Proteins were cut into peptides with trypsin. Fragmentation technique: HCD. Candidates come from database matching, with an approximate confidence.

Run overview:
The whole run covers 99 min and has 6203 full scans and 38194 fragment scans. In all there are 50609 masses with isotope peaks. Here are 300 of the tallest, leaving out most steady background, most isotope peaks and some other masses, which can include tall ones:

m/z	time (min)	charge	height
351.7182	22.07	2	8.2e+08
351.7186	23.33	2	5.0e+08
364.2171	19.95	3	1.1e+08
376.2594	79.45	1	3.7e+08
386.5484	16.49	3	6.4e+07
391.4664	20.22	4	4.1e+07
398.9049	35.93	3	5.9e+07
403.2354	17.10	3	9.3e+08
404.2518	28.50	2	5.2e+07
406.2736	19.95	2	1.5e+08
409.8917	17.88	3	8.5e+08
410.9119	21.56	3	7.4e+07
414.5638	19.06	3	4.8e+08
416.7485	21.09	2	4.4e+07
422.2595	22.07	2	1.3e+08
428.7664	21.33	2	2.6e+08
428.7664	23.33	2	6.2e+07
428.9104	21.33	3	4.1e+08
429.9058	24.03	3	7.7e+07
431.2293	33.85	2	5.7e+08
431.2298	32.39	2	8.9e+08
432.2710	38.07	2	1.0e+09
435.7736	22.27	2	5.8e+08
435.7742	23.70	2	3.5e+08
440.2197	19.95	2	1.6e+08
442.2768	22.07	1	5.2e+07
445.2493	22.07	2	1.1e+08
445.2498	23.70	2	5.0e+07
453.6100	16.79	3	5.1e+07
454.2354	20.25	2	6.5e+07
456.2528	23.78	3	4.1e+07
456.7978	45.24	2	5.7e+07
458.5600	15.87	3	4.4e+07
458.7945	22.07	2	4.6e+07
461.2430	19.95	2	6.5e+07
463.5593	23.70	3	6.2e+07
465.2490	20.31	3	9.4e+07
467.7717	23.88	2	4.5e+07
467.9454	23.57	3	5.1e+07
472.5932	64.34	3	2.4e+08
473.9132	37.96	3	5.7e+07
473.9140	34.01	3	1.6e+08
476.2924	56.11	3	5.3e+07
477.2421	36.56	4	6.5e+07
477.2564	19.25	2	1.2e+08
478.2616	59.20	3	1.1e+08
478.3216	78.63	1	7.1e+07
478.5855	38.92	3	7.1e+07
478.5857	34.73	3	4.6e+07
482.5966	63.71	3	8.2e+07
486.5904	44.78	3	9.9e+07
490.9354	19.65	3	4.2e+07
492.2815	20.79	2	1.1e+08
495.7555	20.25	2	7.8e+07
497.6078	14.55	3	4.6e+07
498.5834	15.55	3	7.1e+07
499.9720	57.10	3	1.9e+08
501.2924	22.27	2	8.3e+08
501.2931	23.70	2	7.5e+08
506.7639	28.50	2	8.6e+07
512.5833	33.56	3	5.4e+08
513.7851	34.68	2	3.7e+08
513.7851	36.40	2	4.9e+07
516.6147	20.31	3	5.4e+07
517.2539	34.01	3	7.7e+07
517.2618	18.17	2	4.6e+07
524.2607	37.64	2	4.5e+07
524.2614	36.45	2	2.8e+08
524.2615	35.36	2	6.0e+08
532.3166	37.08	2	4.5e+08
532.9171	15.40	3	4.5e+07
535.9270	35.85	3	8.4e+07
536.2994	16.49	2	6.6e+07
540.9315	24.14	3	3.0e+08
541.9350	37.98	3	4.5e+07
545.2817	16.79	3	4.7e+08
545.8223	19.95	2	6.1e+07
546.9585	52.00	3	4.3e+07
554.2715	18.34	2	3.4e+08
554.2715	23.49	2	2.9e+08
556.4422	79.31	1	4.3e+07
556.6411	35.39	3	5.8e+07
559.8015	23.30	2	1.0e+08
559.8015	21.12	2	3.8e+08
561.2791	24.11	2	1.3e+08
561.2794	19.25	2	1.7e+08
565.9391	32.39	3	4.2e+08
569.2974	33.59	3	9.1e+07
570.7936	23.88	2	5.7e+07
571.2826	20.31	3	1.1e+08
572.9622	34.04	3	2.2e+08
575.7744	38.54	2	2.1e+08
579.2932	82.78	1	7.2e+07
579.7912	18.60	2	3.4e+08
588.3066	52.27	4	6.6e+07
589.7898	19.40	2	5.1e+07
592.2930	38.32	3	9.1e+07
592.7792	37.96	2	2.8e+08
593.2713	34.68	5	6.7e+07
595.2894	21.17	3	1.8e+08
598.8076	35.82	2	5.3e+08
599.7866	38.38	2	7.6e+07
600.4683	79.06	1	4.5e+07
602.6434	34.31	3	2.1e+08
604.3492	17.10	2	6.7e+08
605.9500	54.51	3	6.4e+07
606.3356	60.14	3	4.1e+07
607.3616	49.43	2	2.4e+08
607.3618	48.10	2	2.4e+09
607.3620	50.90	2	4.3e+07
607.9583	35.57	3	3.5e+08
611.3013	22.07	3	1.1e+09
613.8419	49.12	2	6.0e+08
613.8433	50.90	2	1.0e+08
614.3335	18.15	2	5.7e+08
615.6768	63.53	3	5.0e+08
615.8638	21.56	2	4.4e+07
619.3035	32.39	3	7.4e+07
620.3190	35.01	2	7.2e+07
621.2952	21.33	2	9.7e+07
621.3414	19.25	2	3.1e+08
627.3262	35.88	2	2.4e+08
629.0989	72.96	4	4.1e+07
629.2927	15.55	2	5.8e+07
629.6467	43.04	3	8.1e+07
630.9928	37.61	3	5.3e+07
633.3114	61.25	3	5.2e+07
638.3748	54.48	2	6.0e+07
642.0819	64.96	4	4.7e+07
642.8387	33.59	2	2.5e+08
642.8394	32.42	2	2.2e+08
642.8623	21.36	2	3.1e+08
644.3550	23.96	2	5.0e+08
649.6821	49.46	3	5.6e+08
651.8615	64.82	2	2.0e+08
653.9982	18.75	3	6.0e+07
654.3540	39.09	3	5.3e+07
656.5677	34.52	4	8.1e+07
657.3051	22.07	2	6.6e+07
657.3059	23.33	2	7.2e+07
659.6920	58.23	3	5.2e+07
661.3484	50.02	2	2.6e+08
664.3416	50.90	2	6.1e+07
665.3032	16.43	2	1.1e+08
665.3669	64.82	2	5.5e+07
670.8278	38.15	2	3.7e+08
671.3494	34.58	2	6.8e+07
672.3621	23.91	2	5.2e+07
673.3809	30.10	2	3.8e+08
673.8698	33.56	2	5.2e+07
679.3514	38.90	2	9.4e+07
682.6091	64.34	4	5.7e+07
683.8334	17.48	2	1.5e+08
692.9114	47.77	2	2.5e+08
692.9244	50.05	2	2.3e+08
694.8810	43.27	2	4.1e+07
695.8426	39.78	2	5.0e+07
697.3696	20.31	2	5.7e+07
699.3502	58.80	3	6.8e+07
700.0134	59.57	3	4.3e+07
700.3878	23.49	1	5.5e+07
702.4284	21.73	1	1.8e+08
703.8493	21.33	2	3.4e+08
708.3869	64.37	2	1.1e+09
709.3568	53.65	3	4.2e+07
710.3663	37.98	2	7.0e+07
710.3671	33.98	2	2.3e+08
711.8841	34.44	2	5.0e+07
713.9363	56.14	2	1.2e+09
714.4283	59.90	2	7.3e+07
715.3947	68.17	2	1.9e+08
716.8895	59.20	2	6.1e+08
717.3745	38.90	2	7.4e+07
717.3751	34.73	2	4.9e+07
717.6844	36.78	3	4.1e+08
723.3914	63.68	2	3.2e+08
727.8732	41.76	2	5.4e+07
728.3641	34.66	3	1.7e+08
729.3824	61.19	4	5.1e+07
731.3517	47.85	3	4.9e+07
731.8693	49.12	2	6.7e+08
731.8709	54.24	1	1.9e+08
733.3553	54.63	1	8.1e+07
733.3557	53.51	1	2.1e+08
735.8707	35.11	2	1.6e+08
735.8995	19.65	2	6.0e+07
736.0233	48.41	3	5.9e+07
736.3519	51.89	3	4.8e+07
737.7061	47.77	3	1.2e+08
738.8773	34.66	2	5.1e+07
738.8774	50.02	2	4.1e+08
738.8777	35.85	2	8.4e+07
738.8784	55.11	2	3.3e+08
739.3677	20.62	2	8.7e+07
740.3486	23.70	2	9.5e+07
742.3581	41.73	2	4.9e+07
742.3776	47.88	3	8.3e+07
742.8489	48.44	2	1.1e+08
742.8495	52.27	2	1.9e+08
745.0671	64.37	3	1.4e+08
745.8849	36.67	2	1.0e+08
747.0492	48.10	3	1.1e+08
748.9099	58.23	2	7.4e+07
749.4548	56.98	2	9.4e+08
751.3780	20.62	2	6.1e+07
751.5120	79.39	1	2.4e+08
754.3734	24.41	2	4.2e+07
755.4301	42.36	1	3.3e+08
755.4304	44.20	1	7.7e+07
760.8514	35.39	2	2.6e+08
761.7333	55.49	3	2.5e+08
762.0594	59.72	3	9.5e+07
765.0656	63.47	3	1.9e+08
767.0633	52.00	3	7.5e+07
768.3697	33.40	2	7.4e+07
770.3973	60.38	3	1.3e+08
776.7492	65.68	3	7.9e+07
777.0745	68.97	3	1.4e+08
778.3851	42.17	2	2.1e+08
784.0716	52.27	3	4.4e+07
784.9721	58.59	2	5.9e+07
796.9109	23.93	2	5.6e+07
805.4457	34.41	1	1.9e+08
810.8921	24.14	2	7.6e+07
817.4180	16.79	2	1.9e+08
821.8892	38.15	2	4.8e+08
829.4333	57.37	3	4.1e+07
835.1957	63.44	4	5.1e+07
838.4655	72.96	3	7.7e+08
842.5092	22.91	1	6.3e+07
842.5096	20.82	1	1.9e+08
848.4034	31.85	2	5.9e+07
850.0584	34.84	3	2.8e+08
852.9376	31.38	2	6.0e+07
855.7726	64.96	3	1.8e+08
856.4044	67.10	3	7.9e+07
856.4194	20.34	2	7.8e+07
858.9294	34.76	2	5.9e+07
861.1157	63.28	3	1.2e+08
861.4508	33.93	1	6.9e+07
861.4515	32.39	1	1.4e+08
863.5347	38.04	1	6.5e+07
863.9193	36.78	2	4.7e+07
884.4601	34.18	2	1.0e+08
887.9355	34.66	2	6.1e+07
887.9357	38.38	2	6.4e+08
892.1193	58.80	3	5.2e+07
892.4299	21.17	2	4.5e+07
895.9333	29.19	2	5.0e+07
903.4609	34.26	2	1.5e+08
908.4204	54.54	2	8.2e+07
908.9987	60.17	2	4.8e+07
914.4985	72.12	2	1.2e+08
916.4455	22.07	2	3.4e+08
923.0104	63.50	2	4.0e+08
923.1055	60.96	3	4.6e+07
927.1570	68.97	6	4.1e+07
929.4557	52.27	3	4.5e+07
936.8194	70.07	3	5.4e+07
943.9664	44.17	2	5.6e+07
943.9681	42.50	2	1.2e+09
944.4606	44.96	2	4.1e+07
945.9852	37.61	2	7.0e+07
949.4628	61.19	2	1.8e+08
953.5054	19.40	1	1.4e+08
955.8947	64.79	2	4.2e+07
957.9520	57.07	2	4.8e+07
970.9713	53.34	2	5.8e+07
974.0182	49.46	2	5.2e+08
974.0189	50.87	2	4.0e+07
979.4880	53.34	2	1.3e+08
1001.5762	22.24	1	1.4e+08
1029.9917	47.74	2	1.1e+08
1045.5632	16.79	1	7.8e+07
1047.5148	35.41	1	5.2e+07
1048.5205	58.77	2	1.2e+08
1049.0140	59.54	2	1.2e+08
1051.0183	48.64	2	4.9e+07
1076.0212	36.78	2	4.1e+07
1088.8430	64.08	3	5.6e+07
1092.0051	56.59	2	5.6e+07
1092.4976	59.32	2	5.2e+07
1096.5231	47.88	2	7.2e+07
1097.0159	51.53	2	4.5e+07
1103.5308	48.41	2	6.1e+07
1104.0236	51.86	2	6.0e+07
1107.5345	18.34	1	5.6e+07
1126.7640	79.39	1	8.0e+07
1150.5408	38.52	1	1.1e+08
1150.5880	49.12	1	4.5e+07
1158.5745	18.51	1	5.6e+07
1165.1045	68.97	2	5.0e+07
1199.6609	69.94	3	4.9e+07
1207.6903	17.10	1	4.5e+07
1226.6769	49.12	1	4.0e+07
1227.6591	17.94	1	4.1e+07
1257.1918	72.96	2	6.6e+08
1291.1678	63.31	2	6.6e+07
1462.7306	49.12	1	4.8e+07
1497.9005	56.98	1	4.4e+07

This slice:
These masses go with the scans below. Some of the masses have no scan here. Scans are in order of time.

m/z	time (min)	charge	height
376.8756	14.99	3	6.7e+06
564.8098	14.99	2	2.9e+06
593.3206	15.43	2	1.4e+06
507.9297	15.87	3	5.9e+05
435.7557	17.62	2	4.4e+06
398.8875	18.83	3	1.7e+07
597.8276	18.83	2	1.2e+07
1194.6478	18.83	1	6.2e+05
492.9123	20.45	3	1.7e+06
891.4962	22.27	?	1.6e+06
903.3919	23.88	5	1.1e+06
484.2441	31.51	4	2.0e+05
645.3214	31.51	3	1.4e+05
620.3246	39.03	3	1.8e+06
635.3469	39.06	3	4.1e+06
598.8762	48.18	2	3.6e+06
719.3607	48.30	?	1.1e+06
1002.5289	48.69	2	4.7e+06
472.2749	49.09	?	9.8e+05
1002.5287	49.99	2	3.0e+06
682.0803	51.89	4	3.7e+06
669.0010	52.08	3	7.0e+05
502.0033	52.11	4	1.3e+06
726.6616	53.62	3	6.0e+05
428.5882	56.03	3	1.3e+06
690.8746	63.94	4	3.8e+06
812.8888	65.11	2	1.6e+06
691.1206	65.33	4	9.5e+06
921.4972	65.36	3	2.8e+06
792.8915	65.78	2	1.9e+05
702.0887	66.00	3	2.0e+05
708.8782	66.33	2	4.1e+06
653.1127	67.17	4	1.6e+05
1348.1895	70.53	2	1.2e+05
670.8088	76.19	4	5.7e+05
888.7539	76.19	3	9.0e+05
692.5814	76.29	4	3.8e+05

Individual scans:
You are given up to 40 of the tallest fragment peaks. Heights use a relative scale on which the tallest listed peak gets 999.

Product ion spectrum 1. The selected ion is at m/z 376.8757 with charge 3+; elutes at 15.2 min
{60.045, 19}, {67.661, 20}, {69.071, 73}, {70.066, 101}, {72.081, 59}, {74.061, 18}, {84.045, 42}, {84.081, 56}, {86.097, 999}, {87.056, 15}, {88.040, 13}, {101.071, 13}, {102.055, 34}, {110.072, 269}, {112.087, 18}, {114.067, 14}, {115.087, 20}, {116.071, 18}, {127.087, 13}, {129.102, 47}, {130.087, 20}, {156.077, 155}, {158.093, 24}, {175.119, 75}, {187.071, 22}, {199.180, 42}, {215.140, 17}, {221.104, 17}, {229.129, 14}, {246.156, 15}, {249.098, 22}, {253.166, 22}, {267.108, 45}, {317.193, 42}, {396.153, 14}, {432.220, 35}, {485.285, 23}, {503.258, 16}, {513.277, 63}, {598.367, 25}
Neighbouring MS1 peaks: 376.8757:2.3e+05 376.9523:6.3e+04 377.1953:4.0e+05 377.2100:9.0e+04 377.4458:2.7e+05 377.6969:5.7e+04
Proposed peptide: IRENIADAAR
Posterior probability: 99%
Ions assigned:
m/z 86.097: immonium L/I
m/z 175.119: y1
m/z 513.277: b4
m/z 84.045: immonium E-H2O
m/z 317.193: y3
m/z 432.220: y4
m/z 102.055: immonium E
m/z 158.093: y1-NH3
m/z 485.285: a4
m/z 187.071: internal-AD
m/z 253.166: b2-NH3
m/z 112.087: immonium R-NH3
m/z 503.258: y5
m/z 246.156: y2
m/z 87.056: immonium N
m/z 229.129: y2-NH3
m/z 127.087: b2-NH3^2
m/z 88.040: immonium D

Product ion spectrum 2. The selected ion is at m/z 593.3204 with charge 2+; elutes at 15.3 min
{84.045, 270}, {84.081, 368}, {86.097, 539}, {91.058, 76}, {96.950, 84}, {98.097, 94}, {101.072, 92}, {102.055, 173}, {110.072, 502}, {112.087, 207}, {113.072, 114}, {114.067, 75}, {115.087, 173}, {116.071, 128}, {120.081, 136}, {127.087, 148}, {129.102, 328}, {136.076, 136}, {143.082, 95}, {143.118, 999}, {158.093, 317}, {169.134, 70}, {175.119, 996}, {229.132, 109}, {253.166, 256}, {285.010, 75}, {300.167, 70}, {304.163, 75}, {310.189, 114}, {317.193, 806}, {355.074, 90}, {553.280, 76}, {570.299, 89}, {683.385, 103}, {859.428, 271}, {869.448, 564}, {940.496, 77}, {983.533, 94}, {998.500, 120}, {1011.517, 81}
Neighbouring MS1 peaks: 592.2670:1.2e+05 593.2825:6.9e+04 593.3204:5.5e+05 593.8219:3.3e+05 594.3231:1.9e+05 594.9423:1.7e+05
Relative to scan 1, this peptide measures about 57.02 Da heavier. Shared peaks include scan 1's y1 and y3. Shifted by that mass: that scan's b4 to 570.299.
Proposed peptide: [+57.0215]-IRENIADAAR
Posterior probability: 65%
Ions assigned:
m/z 143.118: a1
m/z 175.119: y1
m/z 317.193: y3
m/z 869.448: b7
m/z 86.097: immonium L/I
m/z 158.093: y1-NH3
m/z 859.428: y8
m/z 84.045: immonium E-H2O
m/z 112.087: immonium R-NH3
m/z 102.055: immonium E
m/z 115.087: internal-AA-CO
m/z 998.500: y9-NH3
m/z 310.189: b2-NH3
m/z 229.132: y2-NH3
m/z 683.385: b5
m/z 143.082: internal-AA
m/z 983.533: a9
m/z 570.299: b4
m/z 1011.517: b9
m/z 300.167: y3-NH3

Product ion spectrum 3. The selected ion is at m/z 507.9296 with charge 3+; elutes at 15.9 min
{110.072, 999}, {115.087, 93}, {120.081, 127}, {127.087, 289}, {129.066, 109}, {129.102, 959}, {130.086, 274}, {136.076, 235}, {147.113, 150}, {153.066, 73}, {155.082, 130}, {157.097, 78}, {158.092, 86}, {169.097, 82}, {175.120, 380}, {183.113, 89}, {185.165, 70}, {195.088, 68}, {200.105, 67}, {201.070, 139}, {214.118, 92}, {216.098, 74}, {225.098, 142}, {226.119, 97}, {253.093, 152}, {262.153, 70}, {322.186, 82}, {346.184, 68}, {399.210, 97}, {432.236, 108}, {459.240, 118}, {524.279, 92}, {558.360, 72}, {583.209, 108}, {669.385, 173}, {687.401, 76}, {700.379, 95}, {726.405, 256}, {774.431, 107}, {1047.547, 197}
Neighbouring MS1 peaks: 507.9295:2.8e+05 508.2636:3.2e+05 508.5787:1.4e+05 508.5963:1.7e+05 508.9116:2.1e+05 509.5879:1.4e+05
Proposed peptide: MNTKPSHGPIHFR
Posterior probability: 99%
Ions assigned:
m/z 110.072: immonium H
m/z 175.120: y1
m/z 726.405: y6
m/z 1047.547: y9
m/z 669.385: y5
m/z 120.081: immonium F
m/z 459.240: y3
m/z 432.236: y7^2
m/z 524.279: y9^2
m/z 158.092: y1-NH3
m/z 322.186: y2

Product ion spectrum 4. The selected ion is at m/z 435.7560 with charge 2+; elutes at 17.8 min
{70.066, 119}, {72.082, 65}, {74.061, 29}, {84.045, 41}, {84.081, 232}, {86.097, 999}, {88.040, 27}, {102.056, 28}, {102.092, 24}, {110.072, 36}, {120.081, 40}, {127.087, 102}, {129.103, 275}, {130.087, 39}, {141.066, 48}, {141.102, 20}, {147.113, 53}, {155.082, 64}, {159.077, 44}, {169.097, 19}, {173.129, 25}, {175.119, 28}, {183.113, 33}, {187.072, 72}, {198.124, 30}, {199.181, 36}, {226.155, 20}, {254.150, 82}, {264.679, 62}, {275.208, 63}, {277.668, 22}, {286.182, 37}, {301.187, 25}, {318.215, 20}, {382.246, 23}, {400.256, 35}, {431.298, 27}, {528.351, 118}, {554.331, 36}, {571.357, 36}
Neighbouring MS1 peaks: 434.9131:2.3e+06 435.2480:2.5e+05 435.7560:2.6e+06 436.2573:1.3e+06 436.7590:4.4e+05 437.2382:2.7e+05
Proposed peptide: ADLPGVK[+43.0058]K
Posterior probability: 55%
Ions assigned:
m/z 86.097: immonium L/I
m/z 129.103: y1-H2O
m/z 84.081: immonium K-NH3
m/z 70.066: immonium P
m/z 127.087: internal-PG-CO
m/z 254.150: internal-PGV
m/z 187.072: b2
m/z 72.082: immonium V
m/z 155.082: internal-PG
m/z 147.113: y1
m/z 159.077: a2
m/z 130.087: y1-NH3
m/z 286.182: y5^2
m/z 554.331: y5-NH3
m/z 571.357: y5
m/z 400.256: y3-NH3
m/z 88.040: immonium D
m/z 301.187: y2-NH3
m/z 277.668: y5-NH3^2
m/z 318.215: y2

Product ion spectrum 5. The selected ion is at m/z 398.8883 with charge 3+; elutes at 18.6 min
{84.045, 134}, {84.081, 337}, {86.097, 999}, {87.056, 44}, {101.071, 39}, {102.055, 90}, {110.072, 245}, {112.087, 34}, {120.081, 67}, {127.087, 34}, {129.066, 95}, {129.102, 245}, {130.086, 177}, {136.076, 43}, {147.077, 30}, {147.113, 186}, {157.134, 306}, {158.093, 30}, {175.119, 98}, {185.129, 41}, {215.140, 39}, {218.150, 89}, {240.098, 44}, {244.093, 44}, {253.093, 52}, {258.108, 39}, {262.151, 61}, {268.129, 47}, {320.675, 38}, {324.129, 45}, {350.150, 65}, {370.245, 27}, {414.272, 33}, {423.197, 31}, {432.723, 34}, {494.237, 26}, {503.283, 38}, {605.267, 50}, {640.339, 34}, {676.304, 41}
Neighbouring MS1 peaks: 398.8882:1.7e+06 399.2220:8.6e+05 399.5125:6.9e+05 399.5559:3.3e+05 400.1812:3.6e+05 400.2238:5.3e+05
Proposed peptide: ALEQLHDAVAK
Posterior probability: 99%
Ions assigned:
m/z 86.097: immonium L/I
m/z 84.081: immonium K-NH3
m/z 157.134: a2
m/z 110.072: immonium H
m/z 129.102: y1-H2O
m/z 147.113: y1
m/z 130.086: y1-NH3
m/z 84.045: immonium E-H2O
m/z 102.055: immonium E
m/z 218.150: y2
m/z 253.093: internal-HD
m/z 324.129: internal-HDA
m/z 240.098: internal-EQ-H2O
m/z 185.129: b2
m/z 258.108: internal-EQ
m/z 101.071: immonium Q
m/z 320.675: y6^2
m/z 503.283: y5
m/z 640.339: y6
m/z 423.197: internal-HDAV
m/z 370.245: y4-H2O
m/z 494.237: internal-QLHD

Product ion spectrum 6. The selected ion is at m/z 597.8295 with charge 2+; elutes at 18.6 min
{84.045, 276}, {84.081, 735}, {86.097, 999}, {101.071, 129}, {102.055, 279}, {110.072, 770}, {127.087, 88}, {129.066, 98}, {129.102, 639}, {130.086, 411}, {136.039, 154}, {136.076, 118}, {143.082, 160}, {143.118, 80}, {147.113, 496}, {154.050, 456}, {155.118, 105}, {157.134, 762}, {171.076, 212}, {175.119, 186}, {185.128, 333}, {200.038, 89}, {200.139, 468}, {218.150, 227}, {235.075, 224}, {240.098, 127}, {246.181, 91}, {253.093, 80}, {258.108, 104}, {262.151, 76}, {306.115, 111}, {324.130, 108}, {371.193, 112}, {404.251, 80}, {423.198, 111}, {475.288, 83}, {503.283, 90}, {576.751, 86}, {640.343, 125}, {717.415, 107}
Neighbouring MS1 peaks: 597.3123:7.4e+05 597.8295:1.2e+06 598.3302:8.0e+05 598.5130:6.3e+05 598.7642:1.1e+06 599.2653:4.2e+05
The same neutral mass as scan 5, in a different charge state and at about the same time. Recurring here: scan 5's b2, y1, y2, y5 and y6.
Proposed peptide: ALEQLHDAVAK
Posterior probability: 99%
Ions assigned:
m/z 86.097: immonium L/I
m/z 110.072: immonium H
m/z 157.134: a2
m/z 84.081: immonium K-NH3
m/z 129.102: y1-H2O
m/z 147.113: y1
m/z 200.139: y2-H2O
m/z 130.086: y1-NH3
m/z 185.128: b2
m/z 102.055: immonium E
m/z 84.045: immonium E-H2O
m/z 218.150: y2
m/z 101.071: immonium Q
m/z 240.098: internal-EQ-H2O
m/z 640.343: y6
m/z 371.193: internal-LEQ
m/z 423.198: internal-HDAV
m/z 324.130: internal-HDA
m/z 258.108: internal-EQ
m/z 503.283: y5
m/z 253.093: internal-HD

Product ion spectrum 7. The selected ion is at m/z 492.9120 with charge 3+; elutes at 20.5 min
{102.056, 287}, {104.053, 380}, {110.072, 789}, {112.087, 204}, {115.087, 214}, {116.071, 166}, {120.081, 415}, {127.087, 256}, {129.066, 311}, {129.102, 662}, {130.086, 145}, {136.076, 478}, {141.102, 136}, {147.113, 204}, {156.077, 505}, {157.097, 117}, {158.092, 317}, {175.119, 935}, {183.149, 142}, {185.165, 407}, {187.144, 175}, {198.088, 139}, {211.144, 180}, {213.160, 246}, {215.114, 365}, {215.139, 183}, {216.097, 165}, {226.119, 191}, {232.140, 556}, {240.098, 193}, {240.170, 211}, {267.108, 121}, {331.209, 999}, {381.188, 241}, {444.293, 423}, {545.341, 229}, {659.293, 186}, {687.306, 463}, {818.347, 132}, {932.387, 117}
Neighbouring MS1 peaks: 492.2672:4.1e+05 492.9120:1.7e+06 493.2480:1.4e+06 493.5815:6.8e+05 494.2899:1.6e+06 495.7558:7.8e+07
Proposed peptide: TNDRAEMNTLVGR
Posterior probability: 99%
Ions assigned:
m/z 331.209: y3
m/z 175.119: y1
m/z 129.102: internal-VG-CO
m/z 232.140: y2
m/z 687.306: b6
m/z 444.293: y4
m/z 185.165: internal-LV-CO
m/z 104.053: immonium M
m/z 215.114: y2-NH3
m/z 158.092: y1-NH3
m/z 102.056: immonium E
m/z 213.160: internal-LV
m/z 545.341: y5
m/z 112.087: immonium R-NH3
m/z 215.139: internal-TL
m/z 187.144: internal-TL-CO
m/z 216.097: b2
m/z 198.088: b2-H2O
m/z 818.347: b7
m/z 932.387: b8
m/z 157.097: internal-VG

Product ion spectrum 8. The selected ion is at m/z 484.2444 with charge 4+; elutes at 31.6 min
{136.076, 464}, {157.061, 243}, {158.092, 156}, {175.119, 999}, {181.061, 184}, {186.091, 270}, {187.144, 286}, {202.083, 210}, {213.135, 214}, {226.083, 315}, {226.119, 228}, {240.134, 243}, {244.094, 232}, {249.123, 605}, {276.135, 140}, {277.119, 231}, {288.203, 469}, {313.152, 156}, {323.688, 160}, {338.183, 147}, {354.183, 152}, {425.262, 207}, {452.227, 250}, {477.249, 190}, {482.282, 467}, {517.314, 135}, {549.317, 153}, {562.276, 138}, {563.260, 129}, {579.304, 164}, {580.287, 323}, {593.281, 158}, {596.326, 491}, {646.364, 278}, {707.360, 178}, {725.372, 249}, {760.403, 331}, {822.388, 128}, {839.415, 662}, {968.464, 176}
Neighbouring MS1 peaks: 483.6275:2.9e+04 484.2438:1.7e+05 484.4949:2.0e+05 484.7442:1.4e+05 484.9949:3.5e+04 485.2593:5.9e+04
Proposed peptide: SNKFQTLFENENGHIR
Posterior probability: 99%
Ions assigned:
m/z 175.119: y1
m/z 839.415: y7
m/z 249.123: internal-FE-CO
m/z 596.326: y5
m/z 288.203: y2
m/z 482.282: y4
m/z 226.083: internal-EN-H2O
m/z 725.372: y6
m/z 244.094: internal-EN
m/z 277.119: internal-FE
m/z 213.135: y3^2
m/z 202.083: b2
m/z 425.262: y3
m/z 477.249: b4
m/z 707.360: y6-H2O
m/z 968.464: y8
m/z 579.304: y5-NH3
m/z 158.092: y1-NH3
m/z 313.152: b3-NH3
m/z 354.183: y6-H2O^2
m/z 276.135: internal-FQ
m/z 822.388: y7-NH3

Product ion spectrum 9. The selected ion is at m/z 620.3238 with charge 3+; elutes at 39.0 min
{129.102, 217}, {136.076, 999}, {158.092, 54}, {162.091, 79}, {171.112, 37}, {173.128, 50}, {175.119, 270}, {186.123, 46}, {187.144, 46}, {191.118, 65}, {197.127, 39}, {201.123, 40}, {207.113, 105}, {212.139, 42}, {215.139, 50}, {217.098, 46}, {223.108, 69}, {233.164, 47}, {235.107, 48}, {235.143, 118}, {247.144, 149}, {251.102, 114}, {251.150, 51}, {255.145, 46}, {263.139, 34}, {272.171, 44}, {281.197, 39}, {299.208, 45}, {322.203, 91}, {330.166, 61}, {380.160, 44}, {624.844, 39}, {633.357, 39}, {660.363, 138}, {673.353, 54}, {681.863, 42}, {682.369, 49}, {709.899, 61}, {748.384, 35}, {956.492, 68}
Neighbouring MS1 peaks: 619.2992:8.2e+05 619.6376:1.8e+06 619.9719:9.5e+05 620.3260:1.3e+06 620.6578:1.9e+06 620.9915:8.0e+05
Proposed peptide: unknown

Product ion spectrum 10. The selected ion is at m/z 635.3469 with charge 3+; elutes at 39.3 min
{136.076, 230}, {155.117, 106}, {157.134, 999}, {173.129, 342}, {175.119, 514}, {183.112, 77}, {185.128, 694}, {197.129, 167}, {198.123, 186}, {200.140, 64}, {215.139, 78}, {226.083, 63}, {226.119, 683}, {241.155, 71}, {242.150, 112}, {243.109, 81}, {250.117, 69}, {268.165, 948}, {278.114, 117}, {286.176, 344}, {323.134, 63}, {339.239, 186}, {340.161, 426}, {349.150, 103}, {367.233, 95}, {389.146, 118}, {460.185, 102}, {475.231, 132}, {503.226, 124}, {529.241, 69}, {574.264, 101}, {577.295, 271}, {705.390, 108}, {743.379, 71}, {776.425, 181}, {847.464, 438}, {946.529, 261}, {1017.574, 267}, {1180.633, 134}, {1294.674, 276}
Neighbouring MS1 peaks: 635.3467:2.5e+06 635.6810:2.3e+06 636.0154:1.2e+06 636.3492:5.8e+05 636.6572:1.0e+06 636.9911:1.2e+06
Proposed peptide: ALTVPQNYAVAAKSLSDR
Posterior probability: 99%
Ions assigned:
m/z 157.134: a2
m/z 268.165: b3-H2O
m/z 185.128: b2
m/z 226.119: internal-PQ
m/z 175.119: y1
m/z 847.464: y8
m/z 340.161: internal-PQN
m/z 286.176: b3
m/z 1294.674: y12
m/z 577.295: y5
m/z 1017.574: y10
m/z 946.529: y9
m/z 136.076: immonium Y
m/z 198.123: internal-PQ-CO
m/z 776.425: y7
m/z 197.129: internal-VP
m/z 1180.633: y11
m/z 503.226: internal-PQNY
m/z 278.114: internal-NY
m/z 242.150: internal-AVA
m/z 705.390: y6
m/z 349.150: internal-NYA
m/z 574.264: internal-PQNYA
m/z 367.233: b4-H2O
m/z 243.109: internal-QN
m/z 215.139: internal-LT
m/z 250.117: internal-NY-CO
m/z 200.140: internal-AK

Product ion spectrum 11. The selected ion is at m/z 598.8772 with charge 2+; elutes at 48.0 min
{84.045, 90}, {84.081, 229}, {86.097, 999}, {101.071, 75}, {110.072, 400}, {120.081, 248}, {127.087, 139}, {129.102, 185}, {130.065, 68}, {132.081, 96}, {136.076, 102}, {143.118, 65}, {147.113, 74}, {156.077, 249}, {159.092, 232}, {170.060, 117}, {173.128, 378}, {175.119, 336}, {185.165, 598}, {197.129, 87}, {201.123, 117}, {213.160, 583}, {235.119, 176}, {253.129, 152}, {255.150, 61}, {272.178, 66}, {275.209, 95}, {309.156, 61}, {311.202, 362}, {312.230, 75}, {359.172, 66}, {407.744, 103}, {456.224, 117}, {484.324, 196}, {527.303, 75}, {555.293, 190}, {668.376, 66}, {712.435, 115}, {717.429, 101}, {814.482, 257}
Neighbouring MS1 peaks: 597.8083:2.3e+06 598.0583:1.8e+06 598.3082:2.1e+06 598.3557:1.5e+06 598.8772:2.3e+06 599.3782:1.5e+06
Proposed peptide: LVVAPPNFVIK
Posterior probability: 90%
Ions assigned:
m/z 86.097: immonium L/I
m/z 185.165: a2
m/z 213.160: b2
m/z 814.482: y7
m/z 120.081: immonium F
m/z 84.081: immonium K-NH3
m/z 555.293: internal-PPNFV
m/z 129.102: y1-H2O
m/z 456.224: internal-PPNF
m/z 407.744: y7^2
m/z 717.429: y6
m/z 312.230: b3
m/z 147.113: y1
m/z 359.172: internal-PNF
m/z 668.376: internal-PPNFVI
m/z 309.156: internal-PPN

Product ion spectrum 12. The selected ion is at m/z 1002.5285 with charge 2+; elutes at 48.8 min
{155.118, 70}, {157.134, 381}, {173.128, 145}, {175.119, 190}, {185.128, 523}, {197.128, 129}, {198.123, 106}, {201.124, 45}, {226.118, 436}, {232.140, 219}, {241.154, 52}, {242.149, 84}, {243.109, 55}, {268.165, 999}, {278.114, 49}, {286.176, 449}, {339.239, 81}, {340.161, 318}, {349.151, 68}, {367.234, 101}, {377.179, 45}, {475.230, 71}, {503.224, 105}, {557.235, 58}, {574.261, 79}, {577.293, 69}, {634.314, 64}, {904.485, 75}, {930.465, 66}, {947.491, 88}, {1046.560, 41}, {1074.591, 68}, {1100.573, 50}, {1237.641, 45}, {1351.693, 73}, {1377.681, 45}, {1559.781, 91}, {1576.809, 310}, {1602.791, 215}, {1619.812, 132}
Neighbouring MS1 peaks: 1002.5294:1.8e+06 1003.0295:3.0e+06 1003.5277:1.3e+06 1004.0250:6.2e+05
Proposed peptide: ALTVPQNYAVAAK[+100.0160]SLSDR
Posterior probability: 30%
Ions assigned:
m/z 268.165: b3-H2O
m/z 185.128: b2
m/z 286.176: b3
m/z 226.118: internal-PQ
m/z 157.134: a2
m/z 340.161: internal-PQN
m/z 1602.791: y14-NH3
m/z 175.119: y1
m/z 173.128: internal-TV-CO
m/z 1619.812: y14
m/z 197.128: internal-VP
m/z 198.123: internal-PQ-CO
m/z 503.224: internal-PQNY
m/z 367.234: b4-H2O
m/z 947.491: y8
m/z 242.149: internal-AVA
m/z 574.261: internal-PQNYA
m/z 577.293: y5
m/z 349.151: internal-NYA
m/z 243.109: internal-QN
m/z 278.114: internal-NY
m/z 377.179: y3
m/z 1377.681: y12-NH3
m/z 201.124: internal-TV
m/z 1046.560: y9

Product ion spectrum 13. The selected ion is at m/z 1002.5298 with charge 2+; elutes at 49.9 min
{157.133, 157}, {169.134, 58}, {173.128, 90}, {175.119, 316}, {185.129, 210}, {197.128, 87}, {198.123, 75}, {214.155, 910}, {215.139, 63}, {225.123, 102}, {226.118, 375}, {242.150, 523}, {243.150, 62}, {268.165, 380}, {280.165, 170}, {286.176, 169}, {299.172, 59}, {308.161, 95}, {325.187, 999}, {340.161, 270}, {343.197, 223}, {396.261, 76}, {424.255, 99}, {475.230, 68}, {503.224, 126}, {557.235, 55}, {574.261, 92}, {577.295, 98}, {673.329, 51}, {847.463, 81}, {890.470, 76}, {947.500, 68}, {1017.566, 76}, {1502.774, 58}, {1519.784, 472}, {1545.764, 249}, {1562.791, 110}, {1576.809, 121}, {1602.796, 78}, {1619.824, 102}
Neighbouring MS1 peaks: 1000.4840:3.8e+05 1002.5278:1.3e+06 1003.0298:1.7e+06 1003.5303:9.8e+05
Proposed peptide: no confident match

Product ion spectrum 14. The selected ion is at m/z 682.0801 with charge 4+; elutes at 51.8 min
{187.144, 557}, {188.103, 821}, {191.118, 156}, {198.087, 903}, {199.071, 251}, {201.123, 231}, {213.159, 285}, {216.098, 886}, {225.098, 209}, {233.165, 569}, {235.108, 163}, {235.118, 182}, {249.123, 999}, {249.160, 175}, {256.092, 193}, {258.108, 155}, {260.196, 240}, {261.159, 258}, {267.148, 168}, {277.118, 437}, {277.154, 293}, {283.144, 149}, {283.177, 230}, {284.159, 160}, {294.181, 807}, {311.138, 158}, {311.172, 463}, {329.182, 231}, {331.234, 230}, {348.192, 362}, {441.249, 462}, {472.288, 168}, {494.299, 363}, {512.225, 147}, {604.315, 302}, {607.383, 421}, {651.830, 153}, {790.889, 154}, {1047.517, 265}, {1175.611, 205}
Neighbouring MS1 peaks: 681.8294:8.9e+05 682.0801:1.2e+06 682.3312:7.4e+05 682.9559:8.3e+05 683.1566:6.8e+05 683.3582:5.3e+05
Proposed peptide: NTIFESGTDAAFASHKTNEVYFFK as its M+1 isotope
Posterior probability: 90%
Ions assigned:
m/z 249.123: internal-FE-CO
m/z 198.087: b2-H2O
m/z 216.098: b2
m/z 188.103: a2
m/z 294.181: y2
m/z 233.165: internal-IF-CO
m/z 311.172: b3-H2O
m/z 441.249: y3
m/z 277.118: internal-FE
m/z 604.315: y4
m/z 277.154: y2-NH3
m/z 1047.517: y8
m/z 261.159: internal-IF
m/z 199.071: b2-NH3
m/z 329.182: b3
m/z 225.098: internal-SH
m/z 1175.611: y9
m/z 311.138: internal-YF
m/z 258.108: internal-DAA
m/z 283.144: internal-YF-CO

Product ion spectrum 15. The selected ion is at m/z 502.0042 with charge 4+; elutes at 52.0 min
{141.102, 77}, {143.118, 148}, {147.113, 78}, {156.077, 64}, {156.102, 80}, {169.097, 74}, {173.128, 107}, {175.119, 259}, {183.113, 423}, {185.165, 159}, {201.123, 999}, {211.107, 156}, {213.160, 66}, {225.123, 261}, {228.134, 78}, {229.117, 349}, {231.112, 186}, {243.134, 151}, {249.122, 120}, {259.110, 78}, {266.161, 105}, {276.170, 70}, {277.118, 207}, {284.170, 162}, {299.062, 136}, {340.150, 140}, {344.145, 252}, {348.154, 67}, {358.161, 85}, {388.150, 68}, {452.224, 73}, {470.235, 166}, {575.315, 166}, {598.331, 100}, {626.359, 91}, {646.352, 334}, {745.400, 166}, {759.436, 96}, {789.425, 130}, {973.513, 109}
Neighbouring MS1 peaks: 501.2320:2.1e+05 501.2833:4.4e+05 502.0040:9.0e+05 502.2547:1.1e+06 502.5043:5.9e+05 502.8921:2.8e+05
Proposed peptide: EVEFEAVDIDIFKGEHK
Posterior probability: 99%
Ions assigned:
m/z 201.123: a2
m/z 229.117: b2
m/z 344.145: internal-DID
m/z 470.235: y4
m/z 745.400: y6
m/z 284.170: y2
m/z 211.107: b2-H2O
m/z 340.150: b3-H2O
m/z 973.513: y8
m/z 266.161: y2-H2O
m/z 598.331: y5
m/z 358.161: b3
m/z 147.113: y1
m/z 452.224: y4-H2O
m/z 348.154: internal-FEA

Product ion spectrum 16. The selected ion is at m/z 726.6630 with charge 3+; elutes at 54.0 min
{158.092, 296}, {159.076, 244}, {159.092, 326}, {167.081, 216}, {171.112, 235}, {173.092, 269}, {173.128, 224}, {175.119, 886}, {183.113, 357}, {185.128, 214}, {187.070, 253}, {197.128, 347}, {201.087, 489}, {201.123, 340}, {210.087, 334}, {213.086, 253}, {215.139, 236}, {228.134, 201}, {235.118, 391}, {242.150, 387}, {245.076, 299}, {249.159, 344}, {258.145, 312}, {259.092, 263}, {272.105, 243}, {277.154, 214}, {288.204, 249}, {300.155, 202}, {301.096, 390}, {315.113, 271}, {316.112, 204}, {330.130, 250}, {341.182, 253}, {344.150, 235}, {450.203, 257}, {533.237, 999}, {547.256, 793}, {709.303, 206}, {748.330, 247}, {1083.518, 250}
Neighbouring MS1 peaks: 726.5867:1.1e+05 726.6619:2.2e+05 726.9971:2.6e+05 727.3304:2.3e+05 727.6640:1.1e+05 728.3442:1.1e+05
Proposed peptide: ASC[+57.0215]LADEVAEEIQNTPC[+71.0371]EK
Posterior probability: 35%
Ions assigned:
m/z 547.256: y4
m/z 301.096: b3-H2O
m/z 258.145: y2-H2O
m/z 450.203: y3
m/z 159.076: b2

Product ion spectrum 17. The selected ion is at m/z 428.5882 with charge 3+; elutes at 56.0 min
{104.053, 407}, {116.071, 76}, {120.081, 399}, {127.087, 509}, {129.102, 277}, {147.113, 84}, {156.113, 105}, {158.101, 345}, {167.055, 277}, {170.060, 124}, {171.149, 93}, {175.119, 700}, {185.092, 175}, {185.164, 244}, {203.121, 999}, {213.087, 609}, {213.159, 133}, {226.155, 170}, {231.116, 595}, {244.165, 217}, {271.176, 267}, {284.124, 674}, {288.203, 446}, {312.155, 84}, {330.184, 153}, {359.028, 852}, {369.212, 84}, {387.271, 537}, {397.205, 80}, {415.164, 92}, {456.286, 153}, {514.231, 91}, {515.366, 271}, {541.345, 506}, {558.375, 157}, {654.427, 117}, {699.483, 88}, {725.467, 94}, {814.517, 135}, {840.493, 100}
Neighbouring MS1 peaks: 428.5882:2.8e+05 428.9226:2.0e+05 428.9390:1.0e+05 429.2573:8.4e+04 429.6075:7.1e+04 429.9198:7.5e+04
Proposed peptide: no peptide assigned

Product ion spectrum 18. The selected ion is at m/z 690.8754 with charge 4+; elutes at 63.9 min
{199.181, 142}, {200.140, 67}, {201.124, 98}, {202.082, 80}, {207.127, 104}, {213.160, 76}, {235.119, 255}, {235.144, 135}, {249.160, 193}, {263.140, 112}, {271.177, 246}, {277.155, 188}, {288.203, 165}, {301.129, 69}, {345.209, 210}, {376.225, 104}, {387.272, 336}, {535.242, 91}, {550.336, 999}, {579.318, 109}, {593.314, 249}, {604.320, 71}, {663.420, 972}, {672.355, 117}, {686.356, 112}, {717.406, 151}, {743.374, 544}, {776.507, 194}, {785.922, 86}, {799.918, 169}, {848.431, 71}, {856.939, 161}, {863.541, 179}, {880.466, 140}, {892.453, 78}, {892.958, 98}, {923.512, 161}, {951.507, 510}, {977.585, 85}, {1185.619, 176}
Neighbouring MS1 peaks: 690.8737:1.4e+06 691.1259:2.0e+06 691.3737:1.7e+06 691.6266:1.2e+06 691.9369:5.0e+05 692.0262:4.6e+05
Proposed peptide: LYRNGIYAPHWNINANSLLYVIR
Posterior probability: 99%
Ions assigned:
m/z 550.336: y4
m/z 663.420: y5
m/z 743.374: b12^2
m/z 951.507: b8
m/z 387.272: y3
m/z 235.119: internal-PH
m/z 593.314: b10^2
m/z 271.177: y2-NH3
m/z 776.507: y6
m/z 249.160: a2
m/z 277.155: b2
m/z 863.541: y7
m/z 1185.619: b10
m/z 799.918: b13^2
m/z 288.203: y2
m/z 856.939: b14^2
m/z 923.512: a8
m/z 717.406: b6
m/z 880.466: b7
m/z 235.144: internal-YV-CO
m/z 263.140: internal-YV
m/z 686.356: b11^2
m/z 376.225: internal-LYV
m/z 201.124: internal-SL
m/z 892.958: b15^2 13C
m/z 535.242: internal-PHWN
m/z 977.585: y8
m/z 202.082: internal-NS
m/z 892.453: b15^2
m/z 213.160: internal-VI
m/z 848.431: b14-NH3^2
m/z 604.320: b5
m/z 301.129: internal-WN

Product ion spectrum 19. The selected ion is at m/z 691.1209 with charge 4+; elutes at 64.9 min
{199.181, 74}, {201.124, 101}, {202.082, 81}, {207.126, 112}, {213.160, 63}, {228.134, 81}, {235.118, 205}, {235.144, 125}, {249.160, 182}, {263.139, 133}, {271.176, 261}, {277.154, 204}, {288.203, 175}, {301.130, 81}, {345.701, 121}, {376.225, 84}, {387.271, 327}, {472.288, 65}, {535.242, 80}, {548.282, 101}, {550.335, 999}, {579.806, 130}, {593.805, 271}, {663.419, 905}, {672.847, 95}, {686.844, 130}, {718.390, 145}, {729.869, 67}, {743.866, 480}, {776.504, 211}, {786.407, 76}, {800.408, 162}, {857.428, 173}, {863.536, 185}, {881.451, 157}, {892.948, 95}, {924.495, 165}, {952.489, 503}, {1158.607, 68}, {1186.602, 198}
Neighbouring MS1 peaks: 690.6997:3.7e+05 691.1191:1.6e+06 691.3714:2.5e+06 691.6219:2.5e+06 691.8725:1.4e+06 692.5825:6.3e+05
Against scan 18, this peptide measures about 0.98 Da heavier. Shared peaks include scan 18's b2, y2, y3, y4, y5, y6 and y7. Shifted by that mass, divided by the ion's charge: scan 18's b6 to 718.390, b7 to 881.451, b8 to 952.489, b10 to 1186.602, b10^2 to 593.805.
Proposed peptide: LYRN[+0.9840]GIYAPHWNINANSLLYVIR
Posterior probability: 98%
Ions assigned:
m/z 550.335: y4
m/z 663.419: y5
m/z 952.489: b8
m/z 743.866: b12^2
m/z 387.271: y3
m/z 593.805: b10^2
m/z 271.176: y2-NH3
m/z 776.504: y6
m/z 235.118: internal-PH
m/z 277.154: b2
m/z 1186.602: b10
m/z 863.536: y7
m/z 249.160: a2
m/z 288.203: y2
m/z 857.428: b14^2
m/z 924.495: a8
m/z 800.408: b13^2
m/z 881.451: b7
m/z 718.390: b6
m/z 263.139: internal-YV
m/z 686.844: b11^2
m/z 235.144: internal-YV-CO
m/z 207.126: internal-PH-CO
m/z 201.124: internal-SL
m/z 548.282: b4
m/z 892.948: b15^2
m/z 376.225: internal-LYV
m/z 202.082: internal-NS
m/z 301.130: internal-WN
m/z 228.134: internal-NI
m/z 535.242: internal-PHWN
m/z 1158.607: a10
m/z 213.160: internal-VI

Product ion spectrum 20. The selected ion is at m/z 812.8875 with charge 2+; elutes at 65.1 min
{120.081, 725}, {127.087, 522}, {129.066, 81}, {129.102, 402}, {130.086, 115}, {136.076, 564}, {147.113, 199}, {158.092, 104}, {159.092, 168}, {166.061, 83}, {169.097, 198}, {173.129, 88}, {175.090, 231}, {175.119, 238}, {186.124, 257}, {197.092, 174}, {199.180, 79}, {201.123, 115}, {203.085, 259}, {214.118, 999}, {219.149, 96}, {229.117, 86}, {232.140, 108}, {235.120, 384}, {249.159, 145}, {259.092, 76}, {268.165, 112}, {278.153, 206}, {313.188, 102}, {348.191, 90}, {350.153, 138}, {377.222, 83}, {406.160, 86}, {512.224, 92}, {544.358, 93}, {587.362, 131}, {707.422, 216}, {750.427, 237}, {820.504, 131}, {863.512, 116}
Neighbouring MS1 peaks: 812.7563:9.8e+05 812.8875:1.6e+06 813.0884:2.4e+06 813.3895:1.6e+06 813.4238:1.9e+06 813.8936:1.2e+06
Proposed peptide: VNVEQC[+57.0215]FEELVMK
Posterior probability: 90%
Ions assigned:
m/z 214.118: b2
m/z 120.081: immonium F
m/z 129.102: y1-H2O
m/z 186.124: a2
m/z 278.153: y2
m/z 147.113: y1
m/z 197.092: b2-NH3
m/z 130.086: y1-NH3
m/z 313.188: b3
m/z 406.160: internal-FEE
m/z 377.222: y3

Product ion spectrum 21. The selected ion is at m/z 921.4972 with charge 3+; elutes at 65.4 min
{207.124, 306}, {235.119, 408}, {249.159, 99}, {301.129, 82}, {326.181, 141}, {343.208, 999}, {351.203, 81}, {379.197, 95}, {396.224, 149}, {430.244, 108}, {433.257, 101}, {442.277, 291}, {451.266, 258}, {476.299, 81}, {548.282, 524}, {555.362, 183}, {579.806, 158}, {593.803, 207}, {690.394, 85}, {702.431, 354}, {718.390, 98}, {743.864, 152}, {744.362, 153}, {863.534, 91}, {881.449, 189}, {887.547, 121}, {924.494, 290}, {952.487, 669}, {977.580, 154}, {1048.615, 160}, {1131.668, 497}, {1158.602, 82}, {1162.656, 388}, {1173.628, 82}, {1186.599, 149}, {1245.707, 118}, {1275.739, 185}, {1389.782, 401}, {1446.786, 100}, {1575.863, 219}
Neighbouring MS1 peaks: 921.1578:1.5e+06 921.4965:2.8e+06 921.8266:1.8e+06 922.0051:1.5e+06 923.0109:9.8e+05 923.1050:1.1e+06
Proposed peptide: LYRN[+0.9840]GIYAPHWNINANSLLYVIR as its M+1 isotope
Posterior probability: 90%
Ions assigned:
m/z 952.487: b8
m/z 548.282: b4
m/z 235.119: internal-PH
m/z 1389.782: y12
m/z 1162.656: y10
m/z 207.124: internal-PH-CO
m/z 924.494: a8
m/z 1575.863: y13
m/z 593.803: b10^2
m/z 881.449: b7
m/z 1275.739: y11
m/z 1048.615: y9
m/z 977.580: y8
m/z 744.362: b12^2 13C
m/z 743.864: b12^2
m/z 1186.599: b10
m/z 433.257: b3
m/z 249.159: a2
m/z 718.390: b6
m/z 863.534: y7
m/z 690.394: a6
m/z 1158.602: a10
m/z 301.129: internal-WN

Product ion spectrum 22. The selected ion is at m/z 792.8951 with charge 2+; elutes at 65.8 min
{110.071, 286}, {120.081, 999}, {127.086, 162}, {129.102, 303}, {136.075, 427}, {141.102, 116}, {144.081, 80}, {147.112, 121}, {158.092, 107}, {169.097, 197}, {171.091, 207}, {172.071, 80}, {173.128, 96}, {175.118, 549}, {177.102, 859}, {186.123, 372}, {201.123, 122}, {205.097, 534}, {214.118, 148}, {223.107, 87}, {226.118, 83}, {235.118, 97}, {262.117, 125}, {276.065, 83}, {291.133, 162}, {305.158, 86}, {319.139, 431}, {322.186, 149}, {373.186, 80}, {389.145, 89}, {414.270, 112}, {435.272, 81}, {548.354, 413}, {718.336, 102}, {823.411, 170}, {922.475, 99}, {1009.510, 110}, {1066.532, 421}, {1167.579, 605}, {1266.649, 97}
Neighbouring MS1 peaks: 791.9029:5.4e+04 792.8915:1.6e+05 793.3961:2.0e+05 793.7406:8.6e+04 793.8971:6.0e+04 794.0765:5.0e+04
Proposed peptide: GFNVTGSVC[+57.0215]DLLFR
Posterior probability: 99%
Ions assigned:
m/z 120.081: immonium F
m/z 177.102: a2
m/z 1167.579: y10
m/z 175.118: y1
m/z 205.097: b2
m/z 319.139: b3
m/z 1066.532: y9
m/z 548.354: y4
m/z 186.123: internal-NV-CO
m/z 823.411: y6
m/z 322.186: y2
m/z 214.118: internal-NV
m/z 262.117: internal-FN
m/z 201.123: internal-VT
m/z 1009.510: y8
m/z 158.092: y1-NH3
m/z 922.475: y7
m/z 1266.649: y11
m/z 173.128: internal-VT-CO
m/z 389.145: internal-C[+57.0215]DL
m/z 305.158: y2-NH3
m/z 276.065: internal-C[+57.0215]D
m/z 435.272: y3

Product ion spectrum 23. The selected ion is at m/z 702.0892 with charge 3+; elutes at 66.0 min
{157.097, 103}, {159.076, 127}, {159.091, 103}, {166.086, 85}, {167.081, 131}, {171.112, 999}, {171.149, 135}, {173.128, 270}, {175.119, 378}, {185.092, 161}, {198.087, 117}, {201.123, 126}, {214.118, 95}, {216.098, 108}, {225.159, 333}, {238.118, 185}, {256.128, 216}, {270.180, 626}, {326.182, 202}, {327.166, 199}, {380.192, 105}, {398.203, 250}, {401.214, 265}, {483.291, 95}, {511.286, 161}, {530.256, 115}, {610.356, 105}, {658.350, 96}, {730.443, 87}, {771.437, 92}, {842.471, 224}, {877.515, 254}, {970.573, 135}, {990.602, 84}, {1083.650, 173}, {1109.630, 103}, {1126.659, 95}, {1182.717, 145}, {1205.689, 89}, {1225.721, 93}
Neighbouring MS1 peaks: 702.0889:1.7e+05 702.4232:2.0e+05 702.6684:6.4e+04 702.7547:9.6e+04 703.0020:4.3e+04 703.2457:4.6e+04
Proposed peptide: VAVVPSAAALVIK[+43.0058]ALKEPER
Posterior probability: 30%
Ions assigned:
m/z 171.112: b2
m/z 270.180: b3
m/z 175.119: y1
m/z 401.214: y3
m/z 398.203: internal-PSAAA
m/z 842.471: y7
m/z 256.128: internal-PSA
m/z 327.166: internal-PSAA
m/z 238.118: internal-PSA-H2O
m/z 511.286: internal-PSAAAL
m/z 185.092: internal-PS
m/z 167.081: internal-PS-H2O
m/z 159.076: internal-SA
m/z 530.256: y4
m/z 157.097: internal-PS-CO
m/z 1109.630: y9-NH3
m/z 658.350: y5
m/z 214.118: internal-AAA
m/z 1126.659: y9
m/z 1225.721: y10
m/z 771.437: y6

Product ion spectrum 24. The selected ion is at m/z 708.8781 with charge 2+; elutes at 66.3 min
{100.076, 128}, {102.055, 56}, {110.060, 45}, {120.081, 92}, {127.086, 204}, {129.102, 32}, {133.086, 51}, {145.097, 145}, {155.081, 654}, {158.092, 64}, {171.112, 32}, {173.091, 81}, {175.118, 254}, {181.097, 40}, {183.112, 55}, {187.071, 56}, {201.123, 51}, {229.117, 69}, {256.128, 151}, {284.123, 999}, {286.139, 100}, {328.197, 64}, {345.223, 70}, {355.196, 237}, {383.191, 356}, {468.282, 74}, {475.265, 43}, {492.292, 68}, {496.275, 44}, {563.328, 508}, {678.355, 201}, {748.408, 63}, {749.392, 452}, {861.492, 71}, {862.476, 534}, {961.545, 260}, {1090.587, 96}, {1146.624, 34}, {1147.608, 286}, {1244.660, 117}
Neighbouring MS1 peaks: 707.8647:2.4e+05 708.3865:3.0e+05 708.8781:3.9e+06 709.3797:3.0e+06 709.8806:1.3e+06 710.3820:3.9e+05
Proposed peptide: none found

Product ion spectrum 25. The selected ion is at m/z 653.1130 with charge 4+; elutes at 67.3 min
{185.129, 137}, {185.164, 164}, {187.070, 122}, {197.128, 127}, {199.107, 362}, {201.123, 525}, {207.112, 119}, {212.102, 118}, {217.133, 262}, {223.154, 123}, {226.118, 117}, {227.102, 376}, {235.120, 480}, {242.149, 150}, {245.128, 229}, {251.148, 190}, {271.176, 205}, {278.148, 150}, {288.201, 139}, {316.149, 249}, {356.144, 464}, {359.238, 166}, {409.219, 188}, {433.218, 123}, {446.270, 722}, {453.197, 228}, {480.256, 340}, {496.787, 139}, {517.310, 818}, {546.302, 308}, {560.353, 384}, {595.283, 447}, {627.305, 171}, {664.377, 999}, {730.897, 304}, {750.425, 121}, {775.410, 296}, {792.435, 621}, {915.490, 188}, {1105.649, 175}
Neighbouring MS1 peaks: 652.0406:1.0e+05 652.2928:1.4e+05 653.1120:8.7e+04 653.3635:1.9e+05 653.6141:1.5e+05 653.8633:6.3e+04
Proposed peptide: TPPHIPLVHLPEEPFLQFASALR
Posterior probability: 99%
Ions assigned:
m/z 664.377: y6
m/z 517.310: y5
m/z 446.270: y4
m/z 792.435: y7
m/z 235.120: internal-PH
m/z 356.144: internal-PEE
m/z 560.353: internal-PLVHL
m/z 227.102: internal-PE
m/z 199.107: b2
m/z 546.302: b5
m/z 730.897: b13^2
m/z 775.410: y7-NH3
m/z 217.133: internal-PF-CO
m/z 245.128: internal-PF
m/z 453.197: internal-PEEP
m/z 271.176: y2-NH3
m/z 251.148: internal-HI
m/z 1105.649: b10
m/z 359.238: y3
m/z 242.149: internal-LQ
m/z 278.148: b3-H2O
m/z 496.787: b9^2
m/z 288.201: y2
m/z 185.129: internal-AL
m/z 433.218: b4
m/z 223.154: internal-HI-CO

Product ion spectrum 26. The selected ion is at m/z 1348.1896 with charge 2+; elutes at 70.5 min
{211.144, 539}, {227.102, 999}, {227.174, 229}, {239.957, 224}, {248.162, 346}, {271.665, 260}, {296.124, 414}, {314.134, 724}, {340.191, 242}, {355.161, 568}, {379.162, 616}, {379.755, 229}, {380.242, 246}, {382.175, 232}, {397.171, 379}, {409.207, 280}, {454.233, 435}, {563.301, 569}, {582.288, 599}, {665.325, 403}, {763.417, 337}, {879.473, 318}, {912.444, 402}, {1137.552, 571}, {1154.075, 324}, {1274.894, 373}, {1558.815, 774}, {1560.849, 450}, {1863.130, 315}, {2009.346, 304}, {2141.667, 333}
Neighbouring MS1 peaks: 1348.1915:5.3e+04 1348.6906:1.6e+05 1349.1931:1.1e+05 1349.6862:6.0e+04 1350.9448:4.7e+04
Proposed peptide: LPESTFSFLDPAGEVQTITVSDLTK
Posterior probability: 90%
Ions assigned:
m/z 1558.815: y15
m/z 314.134: internal-PES
m/z 582.288: internal-PAGEVQ
m/z 1137.552: b10
m/z 563.301: y5
m/z 355.161: internal-PAGE
m/z 211.144: b2
m/z 296.124: internal-PES-H2O
m/z 248.162: y2
m/z 763.417: y7
m/z 409.207: b4-H2O
m/z 340.191: b3
m/z 382.175: internal-FSF

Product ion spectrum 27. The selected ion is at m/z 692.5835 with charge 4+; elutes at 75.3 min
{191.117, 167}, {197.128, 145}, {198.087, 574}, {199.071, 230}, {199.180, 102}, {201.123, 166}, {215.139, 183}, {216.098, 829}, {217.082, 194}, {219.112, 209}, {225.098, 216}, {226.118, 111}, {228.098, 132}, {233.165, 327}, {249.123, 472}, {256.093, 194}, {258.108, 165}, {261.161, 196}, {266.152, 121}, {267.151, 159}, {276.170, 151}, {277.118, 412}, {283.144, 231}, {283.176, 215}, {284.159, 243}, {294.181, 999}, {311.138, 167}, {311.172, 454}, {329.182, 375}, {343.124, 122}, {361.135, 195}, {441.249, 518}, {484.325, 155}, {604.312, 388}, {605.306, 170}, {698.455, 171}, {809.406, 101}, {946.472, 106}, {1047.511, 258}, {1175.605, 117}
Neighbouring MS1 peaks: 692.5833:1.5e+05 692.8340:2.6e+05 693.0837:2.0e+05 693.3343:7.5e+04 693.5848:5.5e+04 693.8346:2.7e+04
Proposed peptide: no reliable match

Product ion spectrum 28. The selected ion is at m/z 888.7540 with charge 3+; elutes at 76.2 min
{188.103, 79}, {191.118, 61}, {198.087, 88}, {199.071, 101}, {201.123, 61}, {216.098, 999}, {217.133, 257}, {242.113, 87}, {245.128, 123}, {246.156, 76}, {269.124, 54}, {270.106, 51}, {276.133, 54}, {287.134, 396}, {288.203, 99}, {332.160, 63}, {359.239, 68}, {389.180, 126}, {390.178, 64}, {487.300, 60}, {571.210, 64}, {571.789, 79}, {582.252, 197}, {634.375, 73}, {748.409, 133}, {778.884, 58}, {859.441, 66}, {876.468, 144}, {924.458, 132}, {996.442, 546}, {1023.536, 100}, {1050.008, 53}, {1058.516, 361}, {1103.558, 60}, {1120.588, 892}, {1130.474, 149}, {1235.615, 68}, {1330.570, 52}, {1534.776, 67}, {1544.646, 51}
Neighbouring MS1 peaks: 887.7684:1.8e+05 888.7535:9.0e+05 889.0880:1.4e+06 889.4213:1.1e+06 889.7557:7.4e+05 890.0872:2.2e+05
Proposed peptide: TNAFDPFSLDLWDPFQNFQLAR with a sodium ion in place of a proton (+21.982 Da); the site is not settled
Posterior probability: 90%
Ions assigned:
m/z 216.098: b2
m/z 1120.588: y9
m/z 287.134: b3
m/z 1058.516: y17^2
m/z 217.133: internal-PF-CO
m/z 582.252: internal-PFSLD[+21.9819]
m/z 1130.474: b10
m/z 876.468: y7
m/z 748.409: y6
m/z 245.128: internal-PF
m/z 199.071: b2-NH3
m/z 1023.536: y8
m/z 198.087: b2-H2O
m/z 188.103: a2
m/z 246.156: y2
m/z 359.239: y3
m/z 1235.615: y10
m/z 1534.776: y12
m/z 859.441: y7-NH3
m/z 390.178: internal-FQN
m/z 332.160: internal-PFS
m/z 201.123: internal-SL
m/z 1103.558: y9-NH3
m/z 487.300: y4
m/z 276.133: internal-FQ
m/z 269.124: b3-H2O
m/z 1050.008: y17-NH3^2
m/z 270.106: b3-NH3

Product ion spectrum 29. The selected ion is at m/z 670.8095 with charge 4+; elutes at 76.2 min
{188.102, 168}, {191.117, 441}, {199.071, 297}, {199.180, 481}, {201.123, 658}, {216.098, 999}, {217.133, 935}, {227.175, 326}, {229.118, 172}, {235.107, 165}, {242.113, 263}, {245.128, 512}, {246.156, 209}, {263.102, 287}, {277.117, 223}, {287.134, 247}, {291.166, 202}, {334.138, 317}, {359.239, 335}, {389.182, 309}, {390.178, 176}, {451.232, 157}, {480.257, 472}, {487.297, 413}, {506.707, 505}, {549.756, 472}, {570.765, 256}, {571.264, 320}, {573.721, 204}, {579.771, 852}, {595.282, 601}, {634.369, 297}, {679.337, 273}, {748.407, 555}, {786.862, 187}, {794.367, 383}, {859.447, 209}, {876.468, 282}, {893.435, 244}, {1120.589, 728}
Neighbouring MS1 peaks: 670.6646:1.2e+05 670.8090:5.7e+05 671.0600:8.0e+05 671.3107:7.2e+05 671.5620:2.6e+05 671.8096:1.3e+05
Proposed peptide: TNAFDPFSLDLWDPFQNFQLAR with a calcium ion in place of two protons (+37.947 Da); the site is not settled
Posterior probability: 40%
Ions assigned:
m/z 216.098: b2
m/z 1120.589: y9
m/z 748.407: y6
m/z 487.297: y4
m/z 359.239: y3
m/z 334.138: internal-AFD
m/z 199.071: b2-NH3
m/z 634.369: y5
m/z 876.468: y7
m/z 287.134: b3
m/z 246.156: y2
m/z 859.447: y7-NH3
m/z 786.862: y12^2
m/z 390.178: internal-FQN
m/z 188.102: a2

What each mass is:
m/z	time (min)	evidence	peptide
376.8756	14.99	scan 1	IRENIADAAR
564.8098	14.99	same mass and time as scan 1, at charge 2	IRENIADAAR
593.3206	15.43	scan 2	[+57.0215]-IRENIADAAR (uncertain)
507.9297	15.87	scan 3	MNTKPSHGPIHFR
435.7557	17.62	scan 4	ADLPGVK[+43.0058]K (uncertain)
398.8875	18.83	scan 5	ALEQLHDAVAK
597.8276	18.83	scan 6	ALEQLHDAVAK
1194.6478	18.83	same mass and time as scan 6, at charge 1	ALEQLHDAVAK
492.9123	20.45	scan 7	TNDRAEMNTLVGR
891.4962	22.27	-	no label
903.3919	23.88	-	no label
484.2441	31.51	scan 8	SNKFQTLFENENGHIR
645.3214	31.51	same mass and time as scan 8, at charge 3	SNKFQTLFENENGHIR
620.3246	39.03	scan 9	no label
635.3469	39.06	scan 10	ALTVPQNYAVAAKSLSDR
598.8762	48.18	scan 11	LVVAPPNFVIK
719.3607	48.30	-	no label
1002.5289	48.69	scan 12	ALTVPQNYAVAAK[+100.0160]SLSDR (only a guess)
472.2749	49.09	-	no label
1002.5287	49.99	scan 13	no label
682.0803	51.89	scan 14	NTIFESGTDAAFASHKTNEVYFFK as its M+1 isotope
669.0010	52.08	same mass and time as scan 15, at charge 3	EVEFEAVDIDIFKGEHK
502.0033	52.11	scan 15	EVEFEAVDIDIFKGEHK
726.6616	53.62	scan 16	ASC[+57.0215]LADEVAEEIQNTPC[+71.0371]EK (only a guess)
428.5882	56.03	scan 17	no label
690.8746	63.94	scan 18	LYRNGIYAPHWNINANSLLYVIR
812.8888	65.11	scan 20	VNVEQC[+57.0215]FEELVMK
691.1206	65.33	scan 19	LYRN[+0.9840]GIYAPHWNINANSLLYVIR
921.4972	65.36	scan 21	LYRN[+0.9840]GIYAPHWNINANSLLYVIR as its M+1 isotope
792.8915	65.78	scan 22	GFNVTGSVC[+57.0215]DLLFR
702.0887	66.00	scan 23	VAVVPSAAALVIK[+43.0058]ALKEPER (only a guess)
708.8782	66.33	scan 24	no label
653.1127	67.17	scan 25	TPPHIPLVHLPEEPFLQFASALR
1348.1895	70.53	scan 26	LPESTFSFLDPAGEVQTITVSDLTK
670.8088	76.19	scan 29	TNAFDPFSLDLWDPFQNFQLAR plus a calcium ion in place of two protons (+37.947 Da), site not determined (only a guess)
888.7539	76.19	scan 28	TNAFDPFSLDLWDPFQNFQLAR + a sodium ion in place of a proton (+21.982 Da) (site open)
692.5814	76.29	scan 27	no label